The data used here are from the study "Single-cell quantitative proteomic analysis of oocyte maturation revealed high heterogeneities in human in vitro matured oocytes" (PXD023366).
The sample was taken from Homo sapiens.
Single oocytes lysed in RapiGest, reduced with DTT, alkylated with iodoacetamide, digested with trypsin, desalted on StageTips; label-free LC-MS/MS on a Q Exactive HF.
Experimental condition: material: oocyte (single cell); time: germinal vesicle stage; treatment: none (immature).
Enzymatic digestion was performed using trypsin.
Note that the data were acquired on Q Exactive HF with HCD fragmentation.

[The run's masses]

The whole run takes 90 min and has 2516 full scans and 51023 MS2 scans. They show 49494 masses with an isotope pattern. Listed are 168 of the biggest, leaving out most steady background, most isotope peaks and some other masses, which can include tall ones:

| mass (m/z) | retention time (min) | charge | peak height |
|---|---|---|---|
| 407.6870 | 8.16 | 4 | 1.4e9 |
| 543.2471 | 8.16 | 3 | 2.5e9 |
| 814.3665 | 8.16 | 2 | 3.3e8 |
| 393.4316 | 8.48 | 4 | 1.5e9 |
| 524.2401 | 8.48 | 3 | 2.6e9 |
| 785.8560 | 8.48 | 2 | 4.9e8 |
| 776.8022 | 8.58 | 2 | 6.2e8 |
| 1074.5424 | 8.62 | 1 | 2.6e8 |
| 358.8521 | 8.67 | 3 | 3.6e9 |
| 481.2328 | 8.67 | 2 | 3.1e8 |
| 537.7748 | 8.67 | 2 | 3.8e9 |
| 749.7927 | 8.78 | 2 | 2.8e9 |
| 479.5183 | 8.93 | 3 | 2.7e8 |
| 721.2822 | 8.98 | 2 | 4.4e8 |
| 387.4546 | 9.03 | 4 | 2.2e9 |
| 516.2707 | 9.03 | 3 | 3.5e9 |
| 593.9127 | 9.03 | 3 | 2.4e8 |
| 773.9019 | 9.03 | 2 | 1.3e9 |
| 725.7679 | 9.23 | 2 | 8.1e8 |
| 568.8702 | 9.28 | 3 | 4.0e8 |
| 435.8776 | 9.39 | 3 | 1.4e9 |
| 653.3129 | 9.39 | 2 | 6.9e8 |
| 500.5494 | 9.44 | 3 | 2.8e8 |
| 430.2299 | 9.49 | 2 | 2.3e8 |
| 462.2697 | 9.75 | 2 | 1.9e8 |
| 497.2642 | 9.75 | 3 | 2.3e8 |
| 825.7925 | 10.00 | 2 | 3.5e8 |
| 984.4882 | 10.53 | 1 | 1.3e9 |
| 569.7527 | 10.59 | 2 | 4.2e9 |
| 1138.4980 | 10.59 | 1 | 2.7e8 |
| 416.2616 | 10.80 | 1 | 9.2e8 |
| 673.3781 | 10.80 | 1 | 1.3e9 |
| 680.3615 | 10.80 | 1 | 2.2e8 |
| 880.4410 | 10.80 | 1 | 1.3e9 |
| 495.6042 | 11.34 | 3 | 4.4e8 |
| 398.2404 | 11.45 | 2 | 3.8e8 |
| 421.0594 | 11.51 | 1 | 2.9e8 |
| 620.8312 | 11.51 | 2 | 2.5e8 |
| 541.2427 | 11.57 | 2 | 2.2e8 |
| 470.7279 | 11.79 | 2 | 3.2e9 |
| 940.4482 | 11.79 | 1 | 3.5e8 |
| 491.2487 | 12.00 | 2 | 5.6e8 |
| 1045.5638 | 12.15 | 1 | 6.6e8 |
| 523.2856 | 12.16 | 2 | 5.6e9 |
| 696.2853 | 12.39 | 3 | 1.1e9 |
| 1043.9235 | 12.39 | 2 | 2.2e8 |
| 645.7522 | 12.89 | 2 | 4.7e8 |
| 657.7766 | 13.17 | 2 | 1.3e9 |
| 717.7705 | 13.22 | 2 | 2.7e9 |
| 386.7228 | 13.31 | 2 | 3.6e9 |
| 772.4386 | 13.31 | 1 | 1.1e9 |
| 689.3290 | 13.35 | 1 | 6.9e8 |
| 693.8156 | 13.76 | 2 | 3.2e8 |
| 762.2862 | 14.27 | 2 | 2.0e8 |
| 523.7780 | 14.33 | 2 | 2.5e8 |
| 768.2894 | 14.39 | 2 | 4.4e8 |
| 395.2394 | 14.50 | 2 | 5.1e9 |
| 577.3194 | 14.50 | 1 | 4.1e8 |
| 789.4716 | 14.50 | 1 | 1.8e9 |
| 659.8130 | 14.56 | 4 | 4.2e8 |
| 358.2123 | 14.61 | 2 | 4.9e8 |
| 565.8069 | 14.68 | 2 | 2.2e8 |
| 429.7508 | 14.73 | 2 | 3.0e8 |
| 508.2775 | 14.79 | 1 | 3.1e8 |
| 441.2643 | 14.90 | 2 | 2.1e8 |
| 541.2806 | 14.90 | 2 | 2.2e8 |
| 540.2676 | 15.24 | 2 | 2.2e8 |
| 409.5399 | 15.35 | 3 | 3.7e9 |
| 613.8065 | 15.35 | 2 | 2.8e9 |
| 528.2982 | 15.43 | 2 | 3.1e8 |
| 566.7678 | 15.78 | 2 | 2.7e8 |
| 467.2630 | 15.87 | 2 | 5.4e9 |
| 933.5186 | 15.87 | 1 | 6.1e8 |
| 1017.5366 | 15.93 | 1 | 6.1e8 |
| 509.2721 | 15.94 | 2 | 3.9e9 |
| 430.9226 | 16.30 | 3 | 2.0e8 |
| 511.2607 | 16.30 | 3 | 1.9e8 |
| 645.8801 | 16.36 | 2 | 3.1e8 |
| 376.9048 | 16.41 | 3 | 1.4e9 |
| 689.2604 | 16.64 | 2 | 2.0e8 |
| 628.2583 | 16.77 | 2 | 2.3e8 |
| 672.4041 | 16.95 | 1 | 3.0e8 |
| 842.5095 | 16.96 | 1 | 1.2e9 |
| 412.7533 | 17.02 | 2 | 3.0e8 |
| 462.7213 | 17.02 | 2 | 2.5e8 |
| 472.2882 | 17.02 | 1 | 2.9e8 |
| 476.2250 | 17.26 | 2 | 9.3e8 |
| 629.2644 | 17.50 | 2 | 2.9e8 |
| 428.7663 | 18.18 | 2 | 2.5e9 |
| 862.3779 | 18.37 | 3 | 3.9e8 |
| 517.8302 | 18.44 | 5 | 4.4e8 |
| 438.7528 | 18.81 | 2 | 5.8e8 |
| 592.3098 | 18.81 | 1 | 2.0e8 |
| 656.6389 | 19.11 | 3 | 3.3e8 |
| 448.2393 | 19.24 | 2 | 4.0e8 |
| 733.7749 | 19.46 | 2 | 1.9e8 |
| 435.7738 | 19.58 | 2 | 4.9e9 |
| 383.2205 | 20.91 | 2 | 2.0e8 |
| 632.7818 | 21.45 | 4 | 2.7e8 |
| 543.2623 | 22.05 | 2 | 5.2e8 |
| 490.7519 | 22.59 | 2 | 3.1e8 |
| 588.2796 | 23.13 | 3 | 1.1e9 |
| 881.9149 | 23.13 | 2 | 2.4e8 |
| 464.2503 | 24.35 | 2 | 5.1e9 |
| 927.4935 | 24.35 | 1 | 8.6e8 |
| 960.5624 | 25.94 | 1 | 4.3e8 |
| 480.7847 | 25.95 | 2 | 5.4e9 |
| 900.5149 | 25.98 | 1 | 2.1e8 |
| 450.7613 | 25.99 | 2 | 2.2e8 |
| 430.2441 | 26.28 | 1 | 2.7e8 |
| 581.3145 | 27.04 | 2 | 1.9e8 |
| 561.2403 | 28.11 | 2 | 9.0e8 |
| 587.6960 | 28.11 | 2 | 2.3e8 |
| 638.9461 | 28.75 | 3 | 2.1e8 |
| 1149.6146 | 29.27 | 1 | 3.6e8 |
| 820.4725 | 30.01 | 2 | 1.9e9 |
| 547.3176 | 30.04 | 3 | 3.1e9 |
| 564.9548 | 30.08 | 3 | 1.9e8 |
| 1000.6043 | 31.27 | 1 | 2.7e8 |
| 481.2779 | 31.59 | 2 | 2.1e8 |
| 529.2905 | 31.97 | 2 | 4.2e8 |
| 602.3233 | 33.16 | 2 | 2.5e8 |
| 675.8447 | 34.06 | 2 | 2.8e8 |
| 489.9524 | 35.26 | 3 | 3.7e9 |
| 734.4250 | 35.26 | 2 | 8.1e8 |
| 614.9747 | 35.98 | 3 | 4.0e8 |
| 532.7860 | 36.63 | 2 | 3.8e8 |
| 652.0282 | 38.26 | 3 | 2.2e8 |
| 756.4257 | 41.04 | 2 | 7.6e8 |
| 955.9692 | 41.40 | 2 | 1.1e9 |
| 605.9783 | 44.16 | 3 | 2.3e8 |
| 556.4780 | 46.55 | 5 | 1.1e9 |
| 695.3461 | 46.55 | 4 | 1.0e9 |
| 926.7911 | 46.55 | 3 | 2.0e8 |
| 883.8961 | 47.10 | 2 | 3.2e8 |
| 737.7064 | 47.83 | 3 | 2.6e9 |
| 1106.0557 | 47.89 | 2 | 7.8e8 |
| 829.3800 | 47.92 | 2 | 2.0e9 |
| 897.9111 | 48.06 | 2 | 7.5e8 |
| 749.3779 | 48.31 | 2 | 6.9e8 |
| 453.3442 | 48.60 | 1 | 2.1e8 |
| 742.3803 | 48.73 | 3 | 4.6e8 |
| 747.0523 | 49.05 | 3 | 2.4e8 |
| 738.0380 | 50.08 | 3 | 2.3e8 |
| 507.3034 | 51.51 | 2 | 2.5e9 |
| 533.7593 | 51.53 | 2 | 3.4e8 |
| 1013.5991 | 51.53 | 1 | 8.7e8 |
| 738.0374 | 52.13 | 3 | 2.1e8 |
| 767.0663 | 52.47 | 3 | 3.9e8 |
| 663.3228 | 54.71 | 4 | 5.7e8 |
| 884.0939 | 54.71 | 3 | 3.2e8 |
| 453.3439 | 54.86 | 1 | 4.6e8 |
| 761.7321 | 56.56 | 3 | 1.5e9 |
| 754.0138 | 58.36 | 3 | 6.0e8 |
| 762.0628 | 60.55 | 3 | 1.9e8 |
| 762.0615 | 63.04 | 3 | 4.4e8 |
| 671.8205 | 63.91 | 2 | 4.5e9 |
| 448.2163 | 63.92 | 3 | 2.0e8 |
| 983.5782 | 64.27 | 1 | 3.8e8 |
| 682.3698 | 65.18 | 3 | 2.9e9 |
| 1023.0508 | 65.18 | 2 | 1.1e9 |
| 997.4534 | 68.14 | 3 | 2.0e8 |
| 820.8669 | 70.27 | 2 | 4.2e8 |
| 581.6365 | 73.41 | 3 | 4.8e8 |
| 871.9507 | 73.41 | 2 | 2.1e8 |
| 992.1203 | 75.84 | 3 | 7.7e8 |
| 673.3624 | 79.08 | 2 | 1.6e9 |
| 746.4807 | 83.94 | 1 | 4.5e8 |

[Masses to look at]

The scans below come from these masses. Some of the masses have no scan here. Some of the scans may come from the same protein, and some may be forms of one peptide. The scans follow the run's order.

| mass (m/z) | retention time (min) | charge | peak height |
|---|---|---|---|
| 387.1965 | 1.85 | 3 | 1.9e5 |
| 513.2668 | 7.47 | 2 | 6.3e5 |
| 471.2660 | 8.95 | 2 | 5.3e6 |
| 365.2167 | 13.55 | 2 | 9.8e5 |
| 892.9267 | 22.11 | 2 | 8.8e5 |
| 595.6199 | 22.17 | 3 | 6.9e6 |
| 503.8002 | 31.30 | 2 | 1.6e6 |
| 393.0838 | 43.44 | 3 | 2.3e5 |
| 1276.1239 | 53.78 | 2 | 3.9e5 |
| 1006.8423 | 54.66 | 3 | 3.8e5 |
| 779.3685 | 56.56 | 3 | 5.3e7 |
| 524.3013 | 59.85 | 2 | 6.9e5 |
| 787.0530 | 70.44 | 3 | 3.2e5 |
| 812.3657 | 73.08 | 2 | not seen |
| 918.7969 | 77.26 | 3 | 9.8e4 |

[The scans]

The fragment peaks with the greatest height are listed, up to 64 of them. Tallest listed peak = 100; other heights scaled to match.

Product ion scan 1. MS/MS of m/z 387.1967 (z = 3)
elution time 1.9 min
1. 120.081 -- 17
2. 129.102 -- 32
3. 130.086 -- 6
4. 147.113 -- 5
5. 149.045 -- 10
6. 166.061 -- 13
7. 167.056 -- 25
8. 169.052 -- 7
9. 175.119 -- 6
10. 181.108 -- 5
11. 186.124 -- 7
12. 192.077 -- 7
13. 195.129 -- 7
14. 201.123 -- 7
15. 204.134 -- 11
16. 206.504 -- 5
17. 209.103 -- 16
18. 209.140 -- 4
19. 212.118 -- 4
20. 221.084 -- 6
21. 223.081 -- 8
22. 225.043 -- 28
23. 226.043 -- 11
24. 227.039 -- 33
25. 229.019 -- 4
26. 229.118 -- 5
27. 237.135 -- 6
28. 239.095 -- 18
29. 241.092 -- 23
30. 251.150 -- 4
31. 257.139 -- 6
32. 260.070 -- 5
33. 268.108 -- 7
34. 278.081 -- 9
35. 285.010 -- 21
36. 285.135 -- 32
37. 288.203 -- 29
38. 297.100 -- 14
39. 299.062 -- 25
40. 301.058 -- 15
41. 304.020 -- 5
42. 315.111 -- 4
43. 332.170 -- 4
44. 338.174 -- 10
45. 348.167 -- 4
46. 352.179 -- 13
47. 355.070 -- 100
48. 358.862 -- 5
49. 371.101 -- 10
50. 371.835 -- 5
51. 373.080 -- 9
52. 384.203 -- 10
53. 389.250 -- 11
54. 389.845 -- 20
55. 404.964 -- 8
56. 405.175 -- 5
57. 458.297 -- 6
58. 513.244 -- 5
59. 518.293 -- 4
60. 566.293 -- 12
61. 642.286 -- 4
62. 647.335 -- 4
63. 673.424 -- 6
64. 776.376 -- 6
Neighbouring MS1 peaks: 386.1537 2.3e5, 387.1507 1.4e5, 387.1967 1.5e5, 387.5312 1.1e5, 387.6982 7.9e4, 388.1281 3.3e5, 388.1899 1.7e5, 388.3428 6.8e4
Matched peaks: y1 +K = 147.113 | y2 +G = 204.134 | y4 +GK = 389.250 | y4(2+) = 195.129 | y5 +E = 518.293 | y6 +E = 647.335 | y7 +E = 776.376 | y9(3+) +HV = 338.174 | b2 +FH = 285.135 | b3 +V = 384.203 | b4 +E = 513.244 | b5 +E = 642.286 | y1-H2O = 129.102 | y1-NH3 = 130.086 | y2-H2O = 186.124 | a2 = 257.139 | imm(F) = 120.081
Potential peptides:
* FHVEEEGKGK - confident, 99%

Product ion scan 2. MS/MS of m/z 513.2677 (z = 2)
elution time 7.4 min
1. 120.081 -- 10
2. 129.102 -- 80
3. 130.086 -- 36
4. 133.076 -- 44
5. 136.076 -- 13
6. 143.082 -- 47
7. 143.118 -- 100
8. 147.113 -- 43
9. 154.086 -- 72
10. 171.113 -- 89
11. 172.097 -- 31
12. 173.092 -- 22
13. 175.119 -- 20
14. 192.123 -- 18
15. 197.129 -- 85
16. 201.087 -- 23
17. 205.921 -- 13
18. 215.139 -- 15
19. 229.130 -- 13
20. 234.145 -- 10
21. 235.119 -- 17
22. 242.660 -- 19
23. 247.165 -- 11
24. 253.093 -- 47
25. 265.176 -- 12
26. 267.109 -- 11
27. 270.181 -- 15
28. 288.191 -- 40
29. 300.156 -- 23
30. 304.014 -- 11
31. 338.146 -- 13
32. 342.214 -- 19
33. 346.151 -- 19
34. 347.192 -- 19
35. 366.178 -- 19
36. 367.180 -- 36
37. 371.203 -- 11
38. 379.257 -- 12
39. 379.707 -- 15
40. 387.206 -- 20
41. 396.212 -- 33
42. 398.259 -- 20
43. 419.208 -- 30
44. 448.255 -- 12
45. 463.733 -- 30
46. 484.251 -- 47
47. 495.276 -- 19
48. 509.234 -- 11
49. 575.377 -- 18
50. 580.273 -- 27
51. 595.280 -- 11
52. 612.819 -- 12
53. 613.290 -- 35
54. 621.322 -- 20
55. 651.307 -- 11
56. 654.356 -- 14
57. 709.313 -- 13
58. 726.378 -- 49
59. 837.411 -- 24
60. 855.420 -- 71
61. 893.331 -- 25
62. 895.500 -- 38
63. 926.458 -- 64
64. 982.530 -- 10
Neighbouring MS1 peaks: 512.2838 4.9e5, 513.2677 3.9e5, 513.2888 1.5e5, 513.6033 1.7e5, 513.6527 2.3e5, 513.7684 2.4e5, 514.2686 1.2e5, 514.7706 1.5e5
Matched peaks: y1 +K = 147.113 | y3 +AE = 347.192 | y4 +H = 484.251 | y5 +E = 613.290 | y6 +I = 726.378 | y7 +E = 855.420 | y8 +A = 926.458 | y8(2+) = 463.733 | b2 +VA = 171.113 | b3 +E = 300.156 | y1-H2O = 129.102 | y1-NH3 = 130.086 | y5-H2O = 595.280 | y7-H2O = 837.411 | y7-H2O(2+) = 419.208 | a2 = 143.118 | int. EHA = 338.146 | int. EIEH = 509.234
Potential peptides:
* VAEIEHAEK - confident, 99%

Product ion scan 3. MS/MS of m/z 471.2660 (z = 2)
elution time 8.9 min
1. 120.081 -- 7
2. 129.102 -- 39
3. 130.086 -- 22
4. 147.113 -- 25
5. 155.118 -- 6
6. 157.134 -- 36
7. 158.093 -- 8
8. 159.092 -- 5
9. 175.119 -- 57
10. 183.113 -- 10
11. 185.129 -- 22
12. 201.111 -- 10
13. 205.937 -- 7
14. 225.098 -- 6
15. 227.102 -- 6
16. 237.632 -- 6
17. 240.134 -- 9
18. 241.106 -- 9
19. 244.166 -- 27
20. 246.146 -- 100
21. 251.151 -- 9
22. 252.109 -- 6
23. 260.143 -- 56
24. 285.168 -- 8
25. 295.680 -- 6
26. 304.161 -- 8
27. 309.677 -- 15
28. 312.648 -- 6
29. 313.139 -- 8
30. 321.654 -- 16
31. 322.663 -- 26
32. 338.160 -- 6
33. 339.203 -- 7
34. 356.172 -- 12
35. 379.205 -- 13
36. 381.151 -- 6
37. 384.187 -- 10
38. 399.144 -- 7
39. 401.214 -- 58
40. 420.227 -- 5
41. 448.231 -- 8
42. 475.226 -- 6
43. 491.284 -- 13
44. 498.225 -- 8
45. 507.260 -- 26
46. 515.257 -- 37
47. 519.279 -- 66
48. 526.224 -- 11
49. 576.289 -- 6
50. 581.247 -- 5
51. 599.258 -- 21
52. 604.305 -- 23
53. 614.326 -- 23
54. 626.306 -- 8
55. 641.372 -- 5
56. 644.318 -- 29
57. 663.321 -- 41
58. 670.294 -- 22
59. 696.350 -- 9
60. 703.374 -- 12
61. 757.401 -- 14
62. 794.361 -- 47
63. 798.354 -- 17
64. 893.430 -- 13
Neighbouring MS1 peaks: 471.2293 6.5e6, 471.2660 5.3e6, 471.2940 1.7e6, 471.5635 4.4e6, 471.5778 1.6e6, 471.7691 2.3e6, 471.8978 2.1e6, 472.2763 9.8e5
Matched peaks: y1 +K = 147.113 | y4 +ACV = 420.227 | y5 +S = 507.260 | y6 +H = 644.318 | y6(2+) = 322.663 | y7 +I = 757.401 | y7(2+) = 379.205 | b2 +AL = 185.129 | b7 = 696.350 | y1-H2O = 129.102 | y1-NH3 = 130.086 | y6-H2O = 626.306 | a2 = 157.134 | int. HSAC = 399.144
Potential peptides:
* ALIHSACVK - confident, 99%

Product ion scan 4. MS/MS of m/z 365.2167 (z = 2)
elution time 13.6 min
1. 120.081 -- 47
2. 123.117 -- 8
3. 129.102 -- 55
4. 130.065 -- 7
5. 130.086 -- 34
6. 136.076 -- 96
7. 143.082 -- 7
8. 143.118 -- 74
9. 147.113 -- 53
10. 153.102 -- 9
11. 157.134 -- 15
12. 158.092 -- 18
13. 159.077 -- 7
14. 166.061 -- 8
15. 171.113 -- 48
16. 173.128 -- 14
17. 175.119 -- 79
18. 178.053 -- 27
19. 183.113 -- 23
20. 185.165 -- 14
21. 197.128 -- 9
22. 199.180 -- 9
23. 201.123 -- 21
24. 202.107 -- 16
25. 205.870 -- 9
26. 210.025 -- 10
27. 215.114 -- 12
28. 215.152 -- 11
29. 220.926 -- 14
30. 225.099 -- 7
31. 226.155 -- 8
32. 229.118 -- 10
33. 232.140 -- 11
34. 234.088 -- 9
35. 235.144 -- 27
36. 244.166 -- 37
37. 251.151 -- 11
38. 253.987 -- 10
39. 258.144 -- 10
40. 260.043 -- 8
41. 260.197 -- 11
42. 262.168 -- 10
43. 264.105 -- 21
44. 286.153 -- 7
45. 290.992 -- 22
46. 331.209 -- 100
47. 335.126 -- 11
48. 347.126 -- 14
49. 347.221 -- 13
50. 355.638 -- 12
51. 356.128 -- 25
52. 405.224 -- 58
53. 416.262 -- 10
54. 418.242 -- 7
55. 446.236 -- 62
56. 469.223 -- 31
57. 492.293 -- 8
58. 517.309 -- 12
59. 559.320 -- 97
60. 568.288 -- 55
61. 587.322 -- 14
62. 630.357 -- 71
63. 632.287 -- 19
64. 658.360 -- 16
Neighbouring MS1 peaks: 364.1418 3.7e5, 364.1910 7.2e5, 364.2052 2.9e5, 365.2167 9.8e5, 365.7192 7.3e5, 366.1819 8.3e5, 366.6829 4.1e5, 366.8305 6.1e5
Matched peaks: y1 +R = 175.119 | y2 +G = 232.140 | y3 +V = 331.209 | y4 +D = 446.236 | y5 +L = 559.320 | y6 +A = 630.357 | b2 +VA = 171.113 | y1-NH3 = 158.092 | y2-NH3 = 215.114 | b2-H2O = 153.102 | a2 = 143.118
Potential peptides:
* VALDVGR - confident, 99%

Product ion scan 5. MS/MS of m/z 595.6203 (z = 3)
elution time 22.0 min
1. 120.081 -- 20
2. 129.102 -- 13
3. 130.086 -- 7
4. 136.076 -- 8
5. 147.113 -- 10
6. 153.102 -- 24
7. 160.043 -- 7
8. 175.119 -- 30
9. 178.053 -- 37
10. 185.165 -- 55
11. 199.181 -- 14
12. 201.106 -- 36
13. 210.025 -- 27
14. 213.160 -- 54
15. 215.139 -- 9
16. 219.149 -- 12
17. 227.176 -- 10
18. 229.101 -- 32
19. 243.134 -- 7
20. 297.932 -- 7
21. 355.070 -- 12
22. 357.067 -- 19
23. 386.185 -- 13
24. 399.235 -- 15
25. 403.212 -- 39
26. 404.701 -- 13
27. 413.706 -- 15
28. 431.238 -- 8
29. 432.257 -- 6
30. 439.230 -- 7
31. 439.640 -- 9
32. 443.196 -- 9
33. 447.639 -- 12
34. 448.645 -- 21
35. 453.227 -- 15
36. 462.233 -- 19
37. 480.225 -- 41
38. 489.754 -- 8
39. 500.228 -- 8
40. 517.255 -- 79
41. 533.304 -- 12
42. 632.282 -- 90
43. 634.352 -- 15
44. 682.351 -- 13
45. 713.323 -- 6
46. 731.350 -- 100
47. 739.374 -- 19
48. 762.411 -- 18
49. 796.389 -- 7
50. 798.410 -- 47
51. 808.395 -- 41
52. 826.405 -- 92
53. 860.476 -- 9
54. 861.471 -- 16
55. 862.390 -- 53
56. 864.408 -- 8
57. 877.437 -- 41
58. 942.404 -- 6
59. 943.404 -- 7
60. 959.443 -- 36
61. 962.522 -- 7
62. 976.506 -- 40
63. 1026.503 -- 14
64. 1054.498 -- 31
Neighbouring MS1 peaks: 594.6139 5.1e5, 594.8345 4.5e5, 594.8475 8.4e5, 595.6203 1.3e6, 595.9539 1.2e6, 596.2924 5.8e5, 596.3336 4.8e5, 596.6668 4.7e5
Matched peaks: y1 +R = 175.119 | y3 +PM = 403.212 | y4 +N = 517.255 | y5 +D = 632.282 | y6 +V = 731.350 | y7 +M = 862.390 | y8 +P = 959.443 | y8(2+) = 480.225 | b2 +IE = 243.134 | b3 +R = 399.235 | b6 +PGE = 682.351 | b7 +G = 739.374 | b8 +S = 826.405 | b8(2+) = 413.706 | b9(2+) +P = 462.233 | b10 +M = 1054.498 | y3-NH3 = 386.185 | y4-NH3 = 500.228 | b8-H2O = 808.395 | b8-H2O(2+) = 404.701 | b9-H2O(2+) = 453.227 | a2 = 215.139 | a8 = 798.410 | a10 = 1026.503 | int. PM-CO = 201.106 | int. PM = 229.101 | int. PMVD = 443.196
Potential peptides:
* IERPGEGSPMVDNPMR - confident, 99%

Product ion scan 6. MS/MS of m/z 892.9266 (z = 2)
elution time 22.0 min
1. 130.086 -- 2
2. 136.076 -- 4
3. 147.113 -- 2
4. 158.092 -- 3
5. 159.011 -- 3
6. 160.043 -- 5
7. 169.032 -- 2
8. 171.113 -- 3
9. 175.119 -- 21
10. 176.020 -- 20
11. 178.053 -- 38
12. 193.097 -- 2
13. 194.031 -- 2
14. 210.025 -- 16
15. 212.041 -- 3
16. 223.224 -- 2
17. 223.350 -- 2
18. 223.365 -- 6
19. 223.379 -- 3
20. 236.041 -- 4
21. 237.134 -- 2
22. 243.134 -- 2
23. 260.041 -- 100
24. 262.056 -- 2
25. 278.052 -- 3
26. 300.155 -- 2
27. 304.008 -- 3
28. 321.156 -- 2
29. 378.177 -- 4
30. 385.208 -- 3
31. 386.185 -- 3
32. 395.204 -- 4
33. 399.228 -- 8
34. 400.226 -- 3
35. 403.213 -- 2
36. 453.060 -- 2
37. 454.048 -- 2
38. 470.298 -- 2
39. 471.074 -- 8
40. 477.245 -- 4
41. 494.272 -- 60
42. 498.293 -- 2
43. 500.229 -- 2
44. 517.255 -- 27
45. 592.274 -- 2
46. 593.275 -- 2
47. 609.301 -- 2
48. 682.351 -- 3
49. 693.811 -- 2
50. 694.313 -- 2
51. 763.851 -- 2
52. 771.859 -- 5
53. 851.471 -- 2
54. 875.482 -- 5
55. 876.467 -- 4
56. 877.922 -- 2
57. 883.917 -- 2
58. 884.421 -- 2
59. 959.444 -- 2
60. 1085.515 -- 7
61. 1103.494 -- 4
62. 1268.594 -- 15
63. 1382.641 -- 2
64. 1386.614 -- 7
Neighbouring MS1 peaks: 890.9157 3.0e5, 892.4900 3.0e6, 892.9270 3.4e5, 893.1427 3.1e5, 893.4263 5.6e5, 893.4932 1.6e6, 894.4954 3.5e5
The same neutral mass as scan 5, at another charge and at about the same time. Recurring here: that scan's b2, b6, y1, y3, y4 and y8.
Matched peaks: y1 +R = 175.119 | y3 +PM = 403.213 | y4 +N = 517.255 | y8 = 959.444 | y10 +GS = 1103.494 | y13 +PGE = 1386.614 | y13(2+) = 693.811 | y14(2+) +R = 771.859 | b2 +IE = 243.134 | b6 = 682.351 | b12 = 1268.594 | b13 +N = 1382.641 | y1-NH3 = 158.092 | y3-NH3 = 386.185 | y4-NH3 = 500.229 | precursor-H2O(2+) = 883.917 | y13(2+) isotope = 694.313 | precursor-H2O(2+) isotope = 884.421
Potential peptides:
* IERPGEGSPMVDNPMR - probable, 90%

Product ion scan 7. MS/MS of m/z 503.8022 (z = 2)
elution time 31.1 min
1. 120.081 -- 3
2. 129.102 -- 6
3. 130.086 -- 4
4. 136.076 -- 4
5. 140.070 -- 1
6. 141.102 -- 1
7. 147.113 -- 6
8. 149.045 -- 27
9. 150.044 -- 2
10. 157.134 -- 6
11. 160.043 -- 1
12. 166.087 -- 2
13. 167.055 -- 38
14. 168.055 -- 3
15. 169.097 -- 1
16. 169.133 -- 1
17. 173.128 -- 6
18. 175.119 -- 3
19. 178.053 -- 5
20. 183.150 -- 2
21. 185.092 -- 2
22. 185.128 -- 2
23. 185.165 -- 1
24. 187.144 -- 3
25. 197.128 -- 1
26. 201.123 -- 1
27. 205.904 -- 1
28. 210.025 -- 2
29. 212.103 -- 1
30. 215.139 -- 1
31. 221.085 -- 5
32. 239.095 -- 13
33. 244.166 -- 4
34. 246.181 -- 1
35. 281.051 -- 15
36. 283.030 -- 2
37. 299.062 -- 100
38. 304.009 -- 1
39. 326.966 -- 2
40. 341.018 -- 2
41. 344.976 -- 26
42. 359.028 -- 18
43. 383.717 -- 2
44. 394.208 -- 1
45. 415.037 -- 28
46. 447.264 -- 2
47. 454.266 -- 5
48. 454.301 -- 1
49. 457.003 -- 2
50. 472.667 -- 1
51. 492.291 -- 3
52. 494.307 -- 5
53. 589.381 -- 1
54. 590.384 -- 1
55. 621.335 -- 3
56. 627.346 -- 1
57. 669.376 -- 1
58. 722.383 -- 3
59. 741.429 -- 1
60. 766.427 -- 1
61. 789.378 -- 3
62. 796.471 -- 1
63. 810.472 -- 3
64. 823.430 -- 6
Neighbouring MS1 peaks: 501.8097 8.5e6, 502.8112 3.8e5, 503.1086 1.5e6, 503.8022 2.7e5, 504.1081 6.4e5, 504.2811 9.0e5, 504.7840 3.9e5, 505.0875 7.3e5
Matched peaks: y1 +K = 147.113 | y2 +P = 244.166 | y4 +PL = 454.301 | y8 = 810.472 | y9(2+) +P = 454.266 | b2 +VP = 197.128 | y1-H2O = 129.102 | y1-NH3 = 130.086 | a2 = 169.133
Potential peptides:
* VPGEGLPLPK - probable, 90%

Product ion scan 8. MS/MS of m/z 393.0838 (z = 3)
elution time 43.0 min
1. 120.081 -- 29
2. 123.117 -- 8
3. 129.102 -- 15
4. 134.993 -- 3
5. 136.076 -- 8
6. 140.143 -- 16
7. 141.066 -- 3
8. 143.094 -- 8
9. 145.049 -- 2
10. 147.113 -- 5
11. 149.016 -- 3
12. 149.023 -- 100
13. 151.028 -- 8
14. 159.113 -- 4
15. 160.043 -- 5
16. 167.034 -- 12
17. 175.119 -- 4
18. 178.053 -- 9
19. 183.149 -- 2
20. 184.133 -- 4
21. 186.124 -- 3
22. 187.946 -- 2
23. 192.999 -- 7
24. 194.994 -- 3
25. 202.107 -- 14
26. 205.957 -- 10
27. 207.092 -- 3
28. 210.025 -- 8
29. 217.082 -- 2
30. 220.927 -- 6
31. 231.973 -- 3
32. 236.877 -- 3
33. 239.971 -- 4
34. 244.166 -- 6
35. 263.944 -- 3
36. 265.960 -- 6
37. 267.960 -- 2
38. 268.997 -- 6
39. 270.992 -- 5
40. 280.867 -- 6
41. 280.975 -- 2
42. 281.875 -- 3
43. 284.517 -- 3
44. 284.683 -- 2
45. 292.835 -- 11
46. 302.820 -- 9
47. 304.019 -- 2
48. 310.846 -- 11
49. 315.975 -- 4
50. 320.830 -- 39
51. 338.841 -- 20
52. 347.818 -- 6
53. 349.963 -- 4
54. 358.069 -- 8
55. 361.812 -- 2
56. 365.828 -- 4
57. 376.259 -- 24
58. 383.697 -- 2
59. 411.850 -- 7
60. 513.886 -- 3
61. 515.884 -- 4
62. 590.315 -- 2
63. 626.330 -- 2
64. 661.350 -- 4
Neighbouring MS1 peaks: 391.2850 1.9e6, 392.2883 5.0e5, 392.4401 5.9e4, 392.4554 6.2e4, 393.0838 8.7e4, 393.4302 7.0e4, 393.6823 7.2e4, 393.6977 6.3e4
Matched peaks: no ion series assigned
Potential peptides: unassigned

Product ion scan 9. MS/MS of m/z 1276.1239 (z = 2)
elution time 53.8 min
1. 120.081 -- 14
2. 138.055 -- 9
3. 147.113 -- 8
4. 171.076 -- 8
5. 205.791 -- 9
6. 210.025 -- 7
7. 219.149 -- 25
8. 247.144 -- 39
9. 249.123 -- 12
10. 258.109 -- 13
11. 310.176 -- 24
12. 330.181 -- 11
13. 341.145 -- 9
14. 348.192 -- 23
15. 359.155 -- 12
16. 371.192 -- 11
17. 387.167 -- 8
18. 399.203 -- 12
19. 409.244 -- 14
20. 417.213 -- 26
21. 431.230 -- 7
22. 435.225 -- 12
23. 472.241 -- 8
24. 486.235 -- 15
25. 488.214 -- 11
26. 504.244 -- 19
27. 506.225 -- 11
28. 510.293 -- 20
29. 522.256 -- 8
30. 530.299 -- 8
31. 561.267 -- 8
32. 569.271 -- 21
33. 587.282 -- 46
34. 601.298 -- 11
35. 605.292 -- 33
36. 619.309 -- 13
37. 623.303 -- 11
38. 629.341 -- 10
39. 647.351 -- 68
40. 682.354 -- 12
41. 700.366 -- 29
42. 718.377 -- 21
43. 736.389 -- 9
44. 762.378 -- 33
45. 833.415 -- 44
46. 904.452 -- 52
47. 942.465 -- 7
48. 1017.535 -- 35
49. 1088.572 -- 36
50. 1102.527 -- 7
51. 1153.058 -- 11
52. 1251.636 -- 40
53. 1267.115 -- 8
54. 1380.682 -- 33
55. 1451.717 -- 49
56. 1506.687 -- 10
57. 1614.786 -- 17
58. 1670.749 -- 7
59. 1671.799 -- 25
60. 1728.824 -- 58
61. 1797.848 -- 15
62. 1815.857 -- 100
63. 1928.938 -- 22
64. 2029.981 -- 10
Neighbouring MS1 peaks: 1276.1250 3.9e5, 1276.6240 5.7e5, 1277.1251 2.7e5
Matched peaks: y1 +K = 147.113 | y2 +Y = 310.176 | y3 +V = 409.244 | y4 +T = 510.293 | y5 +H = 647.351 | y6 +D = 762.378 | y7 +A = 833.415 | y8 +A = 904.452 | y9 +L = 1017.535 | y10 +A = 1088.572 | y11 +Y = 1251.636 | y12 +E = 1380.682 | y13 +A = 1451.717 | y14 +Y = 1614.786 | y15 +G = 1671.799 | y16 +G = 1728.824 | y17 +S = 1815.857 | y18 +I = 1928.938 | y19 +T = 2029.981 | y21(2+) +SS = 1102.527 | y22(2+) +T = 1153.058 | b2 +VF = 247.144 | b3 +T = 348.192 | b4 +S = 435.225 | b5 +S = 522.256 | b6 +T = 623.303 | b7 +I = 736.389 | y5-H2O = 629.341 | y17-H2O = 1797.848 | b3-H2O = 330.181 | b4-H2O = 417.213 | b5-H2O = 504.244 | b6-H2O = 605.292 | b7-H2O = 718.377 | a2 = 219.149 | precursor-H2O(2+) = 1267.115 | int. FT = 249.123 | int. AAD = 258.109 | int. LAAD = 371.192 | imm(F) = 120.081
Potential peptides:
* VFTSSTISGGYAEYALAADHTVYK - confident, 99%

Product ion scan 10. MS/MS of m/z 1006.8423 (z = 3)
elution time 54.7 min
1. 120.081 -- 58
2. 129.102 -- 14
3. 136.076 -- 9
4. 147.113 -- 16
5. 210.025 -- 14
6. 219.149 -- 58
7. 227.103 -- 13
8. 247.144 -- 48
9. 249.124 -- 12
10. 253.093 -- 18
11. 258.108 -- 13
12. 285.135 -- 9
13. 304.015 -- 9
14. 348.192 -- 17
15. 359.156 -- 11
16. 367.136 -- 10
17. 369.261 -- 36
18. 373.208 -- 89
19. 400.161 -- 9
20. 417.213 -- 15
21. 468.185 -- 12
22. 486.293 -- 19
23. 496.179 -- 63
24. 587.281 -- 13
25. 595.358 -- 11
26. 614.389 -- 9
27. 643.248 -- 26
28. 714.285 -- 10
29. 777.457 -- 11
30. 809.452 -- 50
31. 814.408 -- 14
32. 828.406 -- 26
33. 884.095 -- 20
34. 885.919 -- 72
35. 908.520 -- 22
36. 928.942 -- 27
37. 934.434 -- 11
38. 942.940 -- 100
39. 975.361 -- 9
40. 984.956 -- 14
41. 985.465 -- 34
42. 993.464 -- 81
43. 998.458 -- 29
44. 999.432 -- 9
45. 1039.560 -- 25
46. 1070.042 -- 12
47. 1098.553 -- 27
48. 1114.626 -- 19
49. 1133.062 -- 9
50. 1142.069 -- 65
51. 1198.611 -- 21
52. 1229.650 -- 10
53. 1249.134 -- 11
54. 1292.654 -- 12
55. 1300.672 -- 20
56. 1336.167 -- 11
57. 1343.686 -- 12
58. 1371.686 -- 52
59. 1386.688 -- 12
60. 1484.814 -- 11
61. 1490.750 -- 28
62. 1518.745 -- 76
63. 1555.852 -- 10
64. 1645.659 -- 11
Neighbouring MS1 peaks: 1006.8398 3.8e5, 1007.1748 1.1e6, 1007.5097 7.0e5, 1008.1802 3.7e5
Relative to scan 9, the neutral mass is about 467.27 Da heavier. Recurring here: scan 9's b2, b3 and y1. Moved by the same mass: that scan's y2 to 777.457 (y6 here), y5 to 1114.626 (y9 here), y6 to 1229.650 (y10 here), y9 to 1484.814 (y13 here), y10 to 1555.852 (y14 here).
Matched peaks: y1 +K = 147.113 | y3 +PE = 373.208 | y4 +L = 486.293 | y5 +K = 614.389 | y6 +Y = 777.457 | y9 +HTV = 1114.626 | y10 +D = 1229.650 | y13 +LAA = 1484.814 | y14 +A = 1555.852 | y19(2+) = 1070.042 | y20(2+) +G = 1098.553 | y21(2+) +S = 1142.069 | y22(2+) +I = 1198.611 | y23(2+) +T = 1249.134 | y24(2+) +S = 1292.654 | y25(2+) +S = 1336.167 | y26(2+) +T = 1386.688 | b2 +VF = 247.144 | b3 +T = 348.192 | y1-H2O = 129.102 | y21-H2O(2+) = 1133.062 | b4-H2O = 417.213 | a2 = 219.149 | int. AAD = 258.108 | imm(F) = 120.081 | imm(Y) = 136.076
Potential peptides:
* VFTSSTISGGYAEYALAADHTVYKLPEK - confident, 99%

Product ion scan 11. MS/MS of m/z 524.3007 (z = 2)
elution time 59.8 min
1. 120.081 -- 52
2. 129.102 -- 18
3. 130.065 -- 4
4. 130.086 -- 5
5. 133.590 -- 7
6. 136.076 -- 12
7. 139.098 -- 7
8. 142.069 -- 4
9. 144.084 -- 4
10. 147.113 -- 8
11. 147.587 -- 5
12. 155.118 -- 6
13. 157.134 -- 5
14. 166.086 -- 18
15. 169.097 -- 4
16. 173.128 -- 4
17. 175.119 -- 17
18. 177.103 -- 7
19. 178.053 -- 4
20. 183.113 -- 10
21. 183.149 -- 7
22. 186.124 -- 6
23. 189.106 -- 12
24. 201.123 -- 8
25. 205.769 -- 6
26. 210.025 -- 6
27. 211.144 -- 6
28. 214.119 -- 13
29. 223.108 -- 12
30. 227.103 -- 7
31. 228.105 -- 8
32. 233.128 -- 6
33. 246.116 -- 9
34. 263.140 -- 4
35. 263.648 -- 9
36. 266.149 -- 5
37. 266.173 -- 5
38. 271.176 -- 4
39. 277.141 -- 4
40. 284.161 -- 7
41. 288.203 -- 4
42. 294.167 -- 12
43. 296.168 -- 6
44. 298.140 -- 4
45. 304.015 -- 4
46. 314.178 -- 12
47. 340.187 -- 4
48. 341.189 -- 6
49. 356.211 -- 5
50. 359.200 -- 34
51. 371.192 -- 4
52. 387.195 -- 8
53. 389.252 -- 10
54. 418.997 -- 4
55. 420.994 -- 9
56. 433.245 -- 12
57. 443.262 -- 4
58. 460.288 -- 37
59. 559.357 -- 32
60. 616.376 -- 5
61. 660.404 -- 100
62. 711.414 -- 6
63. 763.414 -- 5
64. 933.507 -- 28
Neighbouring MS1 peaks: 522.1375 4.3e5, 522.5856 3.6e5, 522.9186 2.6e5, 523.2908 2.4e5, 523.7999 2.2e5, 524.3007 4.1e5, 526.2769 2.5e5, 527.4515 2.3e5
Matched peaks: y1 +R = 175.119 | y2 +I = 288.203 | y3 +T = 389.252 | y6 +SWT = 763.414 | b2 +KG = 186.124 | y2-NH3 = 271.176 | b2-NH3 = 169.097
Potential peptides:
* KGVSWTTIR - probable, 90%

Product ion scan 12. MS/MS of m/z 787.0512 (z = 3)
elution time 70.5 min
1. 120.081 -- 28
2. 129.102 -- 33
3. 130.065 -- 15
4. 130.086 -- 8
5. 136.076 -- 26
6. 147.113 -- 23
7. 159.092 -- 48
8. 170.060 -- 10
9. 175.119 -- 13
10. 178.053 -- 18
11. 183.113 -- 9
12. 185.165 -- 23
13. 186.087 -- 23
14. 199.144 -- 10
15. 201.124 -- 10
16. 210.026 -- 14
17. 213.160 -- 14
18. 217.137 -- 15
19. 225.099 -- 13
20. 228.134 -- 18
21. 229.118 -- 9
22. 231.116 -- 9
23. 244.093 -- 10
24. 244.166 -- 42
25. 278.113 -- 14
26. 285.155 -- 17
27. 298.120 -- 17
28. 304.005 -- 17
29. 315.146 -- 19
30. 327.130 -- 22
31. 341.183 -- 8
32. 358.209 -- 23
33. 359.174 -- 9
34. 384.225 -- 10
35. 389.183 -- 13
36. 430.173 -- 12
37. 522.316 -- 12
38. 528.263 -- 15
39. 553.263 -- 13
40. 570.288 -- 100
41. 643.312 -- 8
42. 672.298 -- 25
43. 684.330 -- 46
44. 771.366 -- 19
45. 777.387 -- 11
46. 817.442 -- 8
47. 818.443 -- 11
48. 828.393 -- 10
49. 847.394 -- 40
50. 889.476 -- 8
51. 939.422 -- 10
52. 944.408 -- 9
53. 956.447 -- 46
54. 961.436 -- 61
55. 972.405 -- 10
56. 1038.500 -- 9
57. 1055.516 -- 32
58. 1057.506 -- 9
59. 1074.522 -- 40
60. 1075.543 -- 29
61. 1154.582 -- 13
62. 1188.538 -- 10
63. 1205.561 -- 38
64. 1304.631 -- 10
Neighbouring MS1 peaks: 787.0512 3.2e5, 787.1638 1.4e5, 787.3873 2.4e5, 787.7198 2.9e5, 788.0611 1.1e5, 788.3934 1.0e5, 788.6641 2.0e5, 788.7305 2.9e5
Matched peaks: y1 +K = 147.113 | y2 +P = 244.166 | y3 +N = 358.209 | y5 +PD = 570.288 | y6 +N = 684.330 | y7 +Y = 847.394 | y8 +N = 961.436 | y9 +L = 1074.522 | y10 +M = 1205.561 | y11 +V = 1304.631 | b2 +WQ = 315.146 | b3 +D = 430.173 | b5 +LE = 672.298 | b6 +V = 771.366 | b7 +G = 828.393 | b8 +Q = 956.447 | b9 +V = 1055.516 | b10 +V = 1154.582 | y1-H2O = 129.102 | y1-NH3 = 130.086 | y3-NH3 = 341.183 | y5-NH3 = 553.263 | y8-NH3 = 944.408 | y10-NH3 = 1188.538 | b2-NH3 = 298.120 | b8-NH3 = 939.422 | int. GQ = 186.087 | int. VV = 199.144 | int. DL-CO = 201.124 | int. QV = 228.134 | int. DL = 229.118 | int. VM = 231.116 | int. QD = 244.093 | int. NY = 278.113 | int. VGQ = 285.155 | int. NPD = 327.130 | int. MLN = 359.174 | int. VGQV = 384.225 | imm(Y) = 136.076 | imm(W) = 159.092
Potential peptides:
* WQDLEVGQVVMLNYNPDNPK - confident, 99%

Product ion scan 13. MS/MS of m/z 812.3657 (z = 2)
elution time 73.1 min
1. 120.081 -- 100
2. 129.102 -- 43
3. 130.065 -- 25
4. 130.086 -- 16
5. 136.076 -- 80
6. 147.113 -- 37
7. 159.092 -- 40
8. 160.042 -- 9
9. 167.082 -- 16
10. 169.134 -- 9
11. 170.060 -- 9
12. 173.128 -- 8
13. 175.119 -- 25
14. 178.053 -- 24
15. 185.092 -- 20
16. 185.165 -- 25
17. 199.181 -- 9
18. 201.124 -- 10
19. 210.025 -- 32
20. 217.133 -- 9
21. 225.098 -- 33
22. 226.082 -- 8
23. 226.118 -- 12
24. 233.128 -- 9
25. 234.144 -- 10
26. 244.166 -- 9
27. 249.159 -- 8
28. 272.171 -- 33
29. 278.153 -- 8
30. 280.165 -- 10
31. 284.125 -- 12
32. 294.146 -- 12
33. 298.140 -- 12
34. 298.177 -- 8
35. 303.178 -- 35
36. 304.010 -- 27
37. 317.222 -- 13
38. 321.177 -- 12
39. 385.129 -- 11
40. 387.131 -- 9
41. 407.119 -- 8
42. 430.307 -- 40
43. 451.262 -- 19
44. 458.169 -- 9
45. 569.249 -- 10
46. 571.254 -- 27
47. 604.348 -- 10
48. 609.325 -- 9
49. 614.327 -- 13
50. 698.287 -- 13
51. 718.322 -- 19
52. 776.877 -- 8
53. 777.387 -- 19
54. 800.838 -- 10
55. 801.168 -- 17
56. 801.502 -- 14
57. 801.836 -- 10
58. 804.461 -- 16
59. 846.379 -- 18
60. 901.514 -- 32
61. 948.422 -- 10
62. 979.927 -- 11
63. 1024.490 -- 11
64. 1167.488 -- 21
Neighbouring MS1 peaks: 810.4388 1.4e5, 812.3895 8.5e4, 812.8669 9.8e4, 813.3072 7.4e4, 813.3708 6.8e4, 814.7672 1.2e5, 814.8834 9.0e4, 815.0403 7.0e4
Matched peaks: no ion series assigned
Potential peptides: unidentified

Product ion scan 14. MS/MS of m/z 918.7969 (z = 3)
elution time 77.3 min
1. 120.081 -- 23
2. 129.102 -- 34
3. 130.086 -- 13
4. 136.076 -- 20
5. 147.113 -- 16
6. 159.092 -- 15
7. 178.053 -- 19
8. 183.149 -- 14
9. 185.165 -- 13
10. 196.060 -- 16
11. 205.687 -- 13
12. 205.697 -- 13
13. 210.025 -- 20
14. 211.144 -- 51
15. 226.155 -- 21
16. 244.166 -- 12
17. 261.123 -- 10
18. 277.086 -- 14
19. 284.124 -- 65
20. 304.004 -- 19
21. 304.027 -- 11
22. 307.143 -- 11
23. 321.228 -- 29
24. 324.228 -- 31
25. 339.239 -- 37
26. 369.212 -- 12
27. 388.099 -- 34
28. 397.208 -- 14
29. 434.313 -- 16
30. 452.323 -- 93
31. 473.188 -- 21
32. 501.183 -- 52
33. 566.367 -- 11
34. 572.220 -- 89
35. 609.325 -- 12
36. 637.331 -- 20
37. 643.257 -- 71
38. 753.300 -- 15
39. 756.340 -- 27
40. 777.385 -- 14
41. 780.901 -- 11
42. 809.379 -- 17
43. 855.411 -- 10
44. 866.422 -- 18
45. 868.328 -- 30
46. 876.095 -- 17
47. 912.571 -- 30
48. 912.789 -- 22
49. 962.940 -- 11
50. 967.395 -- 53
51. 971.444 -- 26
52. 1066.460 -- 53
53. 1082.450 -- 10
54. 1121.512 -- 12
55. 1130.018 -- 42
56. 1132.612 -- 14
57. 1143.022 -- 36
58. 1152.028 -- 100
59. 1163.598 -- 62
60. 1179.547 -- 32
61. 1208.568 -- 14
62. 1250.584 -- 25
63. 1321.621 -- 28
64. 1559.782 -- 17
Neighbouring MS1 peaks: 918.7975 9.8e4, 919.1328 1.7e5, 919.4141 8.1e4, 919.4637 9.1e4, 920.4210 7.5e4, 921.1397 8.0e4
Matched peaks: y1 +K = 147.113 | y6 = 637.331 | y8 +GD = 809.379 | y20(2+) = 971.444 | y23(2+) +PYT = 1152.028 | y24(2+) +L = 1208.568 | y26(3+) +PL = 876.095 | b2 +KP = 226.155 | b3 +L = 339.239 | b4 +L = 452.323 | y1-H2O = 129.102 | y1-NH3 = 130.086 | y20-NH3(2+) = 962.940 | y23-H2O(2+) = 1143.022 | b3-H2O = 321.228 | b4-H2O = 434.313 | precursor-H2O(3+) = 912.789 | int. PLL = 324.228 | imm(F) = 120.081 | imm(Y) = 136.076
Potential peptides:
* KPLLPYTPGSDVAGVIEAVGDNASAFK with a calcium ion in place of two protons (+37.947 Da) (unlocalised) - possible, 40%

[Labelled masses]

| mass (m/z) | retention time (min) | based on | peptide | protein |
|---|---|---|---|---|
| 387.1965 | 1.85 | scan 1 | FHVEEEGKGK | PGK1 |
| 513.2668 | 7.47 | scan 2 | VAEIEHAEK | CCT2 |
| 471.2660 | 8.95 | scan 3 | ALIHSACVK | CRYZ |
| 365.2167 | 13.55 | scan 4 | VALDVGR | POLG2 |
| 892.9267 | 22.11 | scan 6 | IERPGEGSPMVDNPMR | UHRF1 |
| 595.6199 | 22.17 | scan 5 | IERPGEGSPMVDNPMR | UHRF1 |
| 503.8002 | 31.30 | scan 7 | VPGEGLPLPK | DNAJB1 |
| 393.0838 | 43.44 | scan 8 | unassigned | - |
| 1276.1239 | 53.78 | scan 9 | VFTSSTISGGYAEYALAADHTVYK | CRYZ |
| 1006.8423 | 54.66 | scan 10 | VFTSSTISGGYAEYALAADHTVYKLPEK | CRYZ |
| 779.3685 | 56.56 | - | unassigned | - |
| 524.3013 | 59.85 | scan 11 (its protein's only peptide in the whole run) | KGVSWTTIR | DNAH5 (rests on one peptide) |
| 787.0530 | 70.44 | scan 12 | WQDLEVGQVVMLNYNPDNPK | UHRF1 |
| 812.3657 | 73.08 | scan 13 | unassigned | - |
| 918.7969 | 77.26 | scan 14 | KPLLPYTPGSDVAGVIEAVGDNASAFK with a calcium ion in place of two protons (+37.947 Da); the site is not settled (only a guess) | CRYZ, if the peptide is right |

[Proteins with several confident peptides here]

- Scans 3, 9 and 10: 3 peptides of Quinone oxidoreductase (CRYZ, Q08257). These scans cover residues 93-120 and 139-147 of its 329 residues. Scan 14 may belong here too.
- Scans 5, 6 and 12: 2 peptides of E3 ubiquitin-protein ligase UHRF1 (UHRF1, Q96T88). These scans cover residues 214-233 and 280-295 of its 793 residues.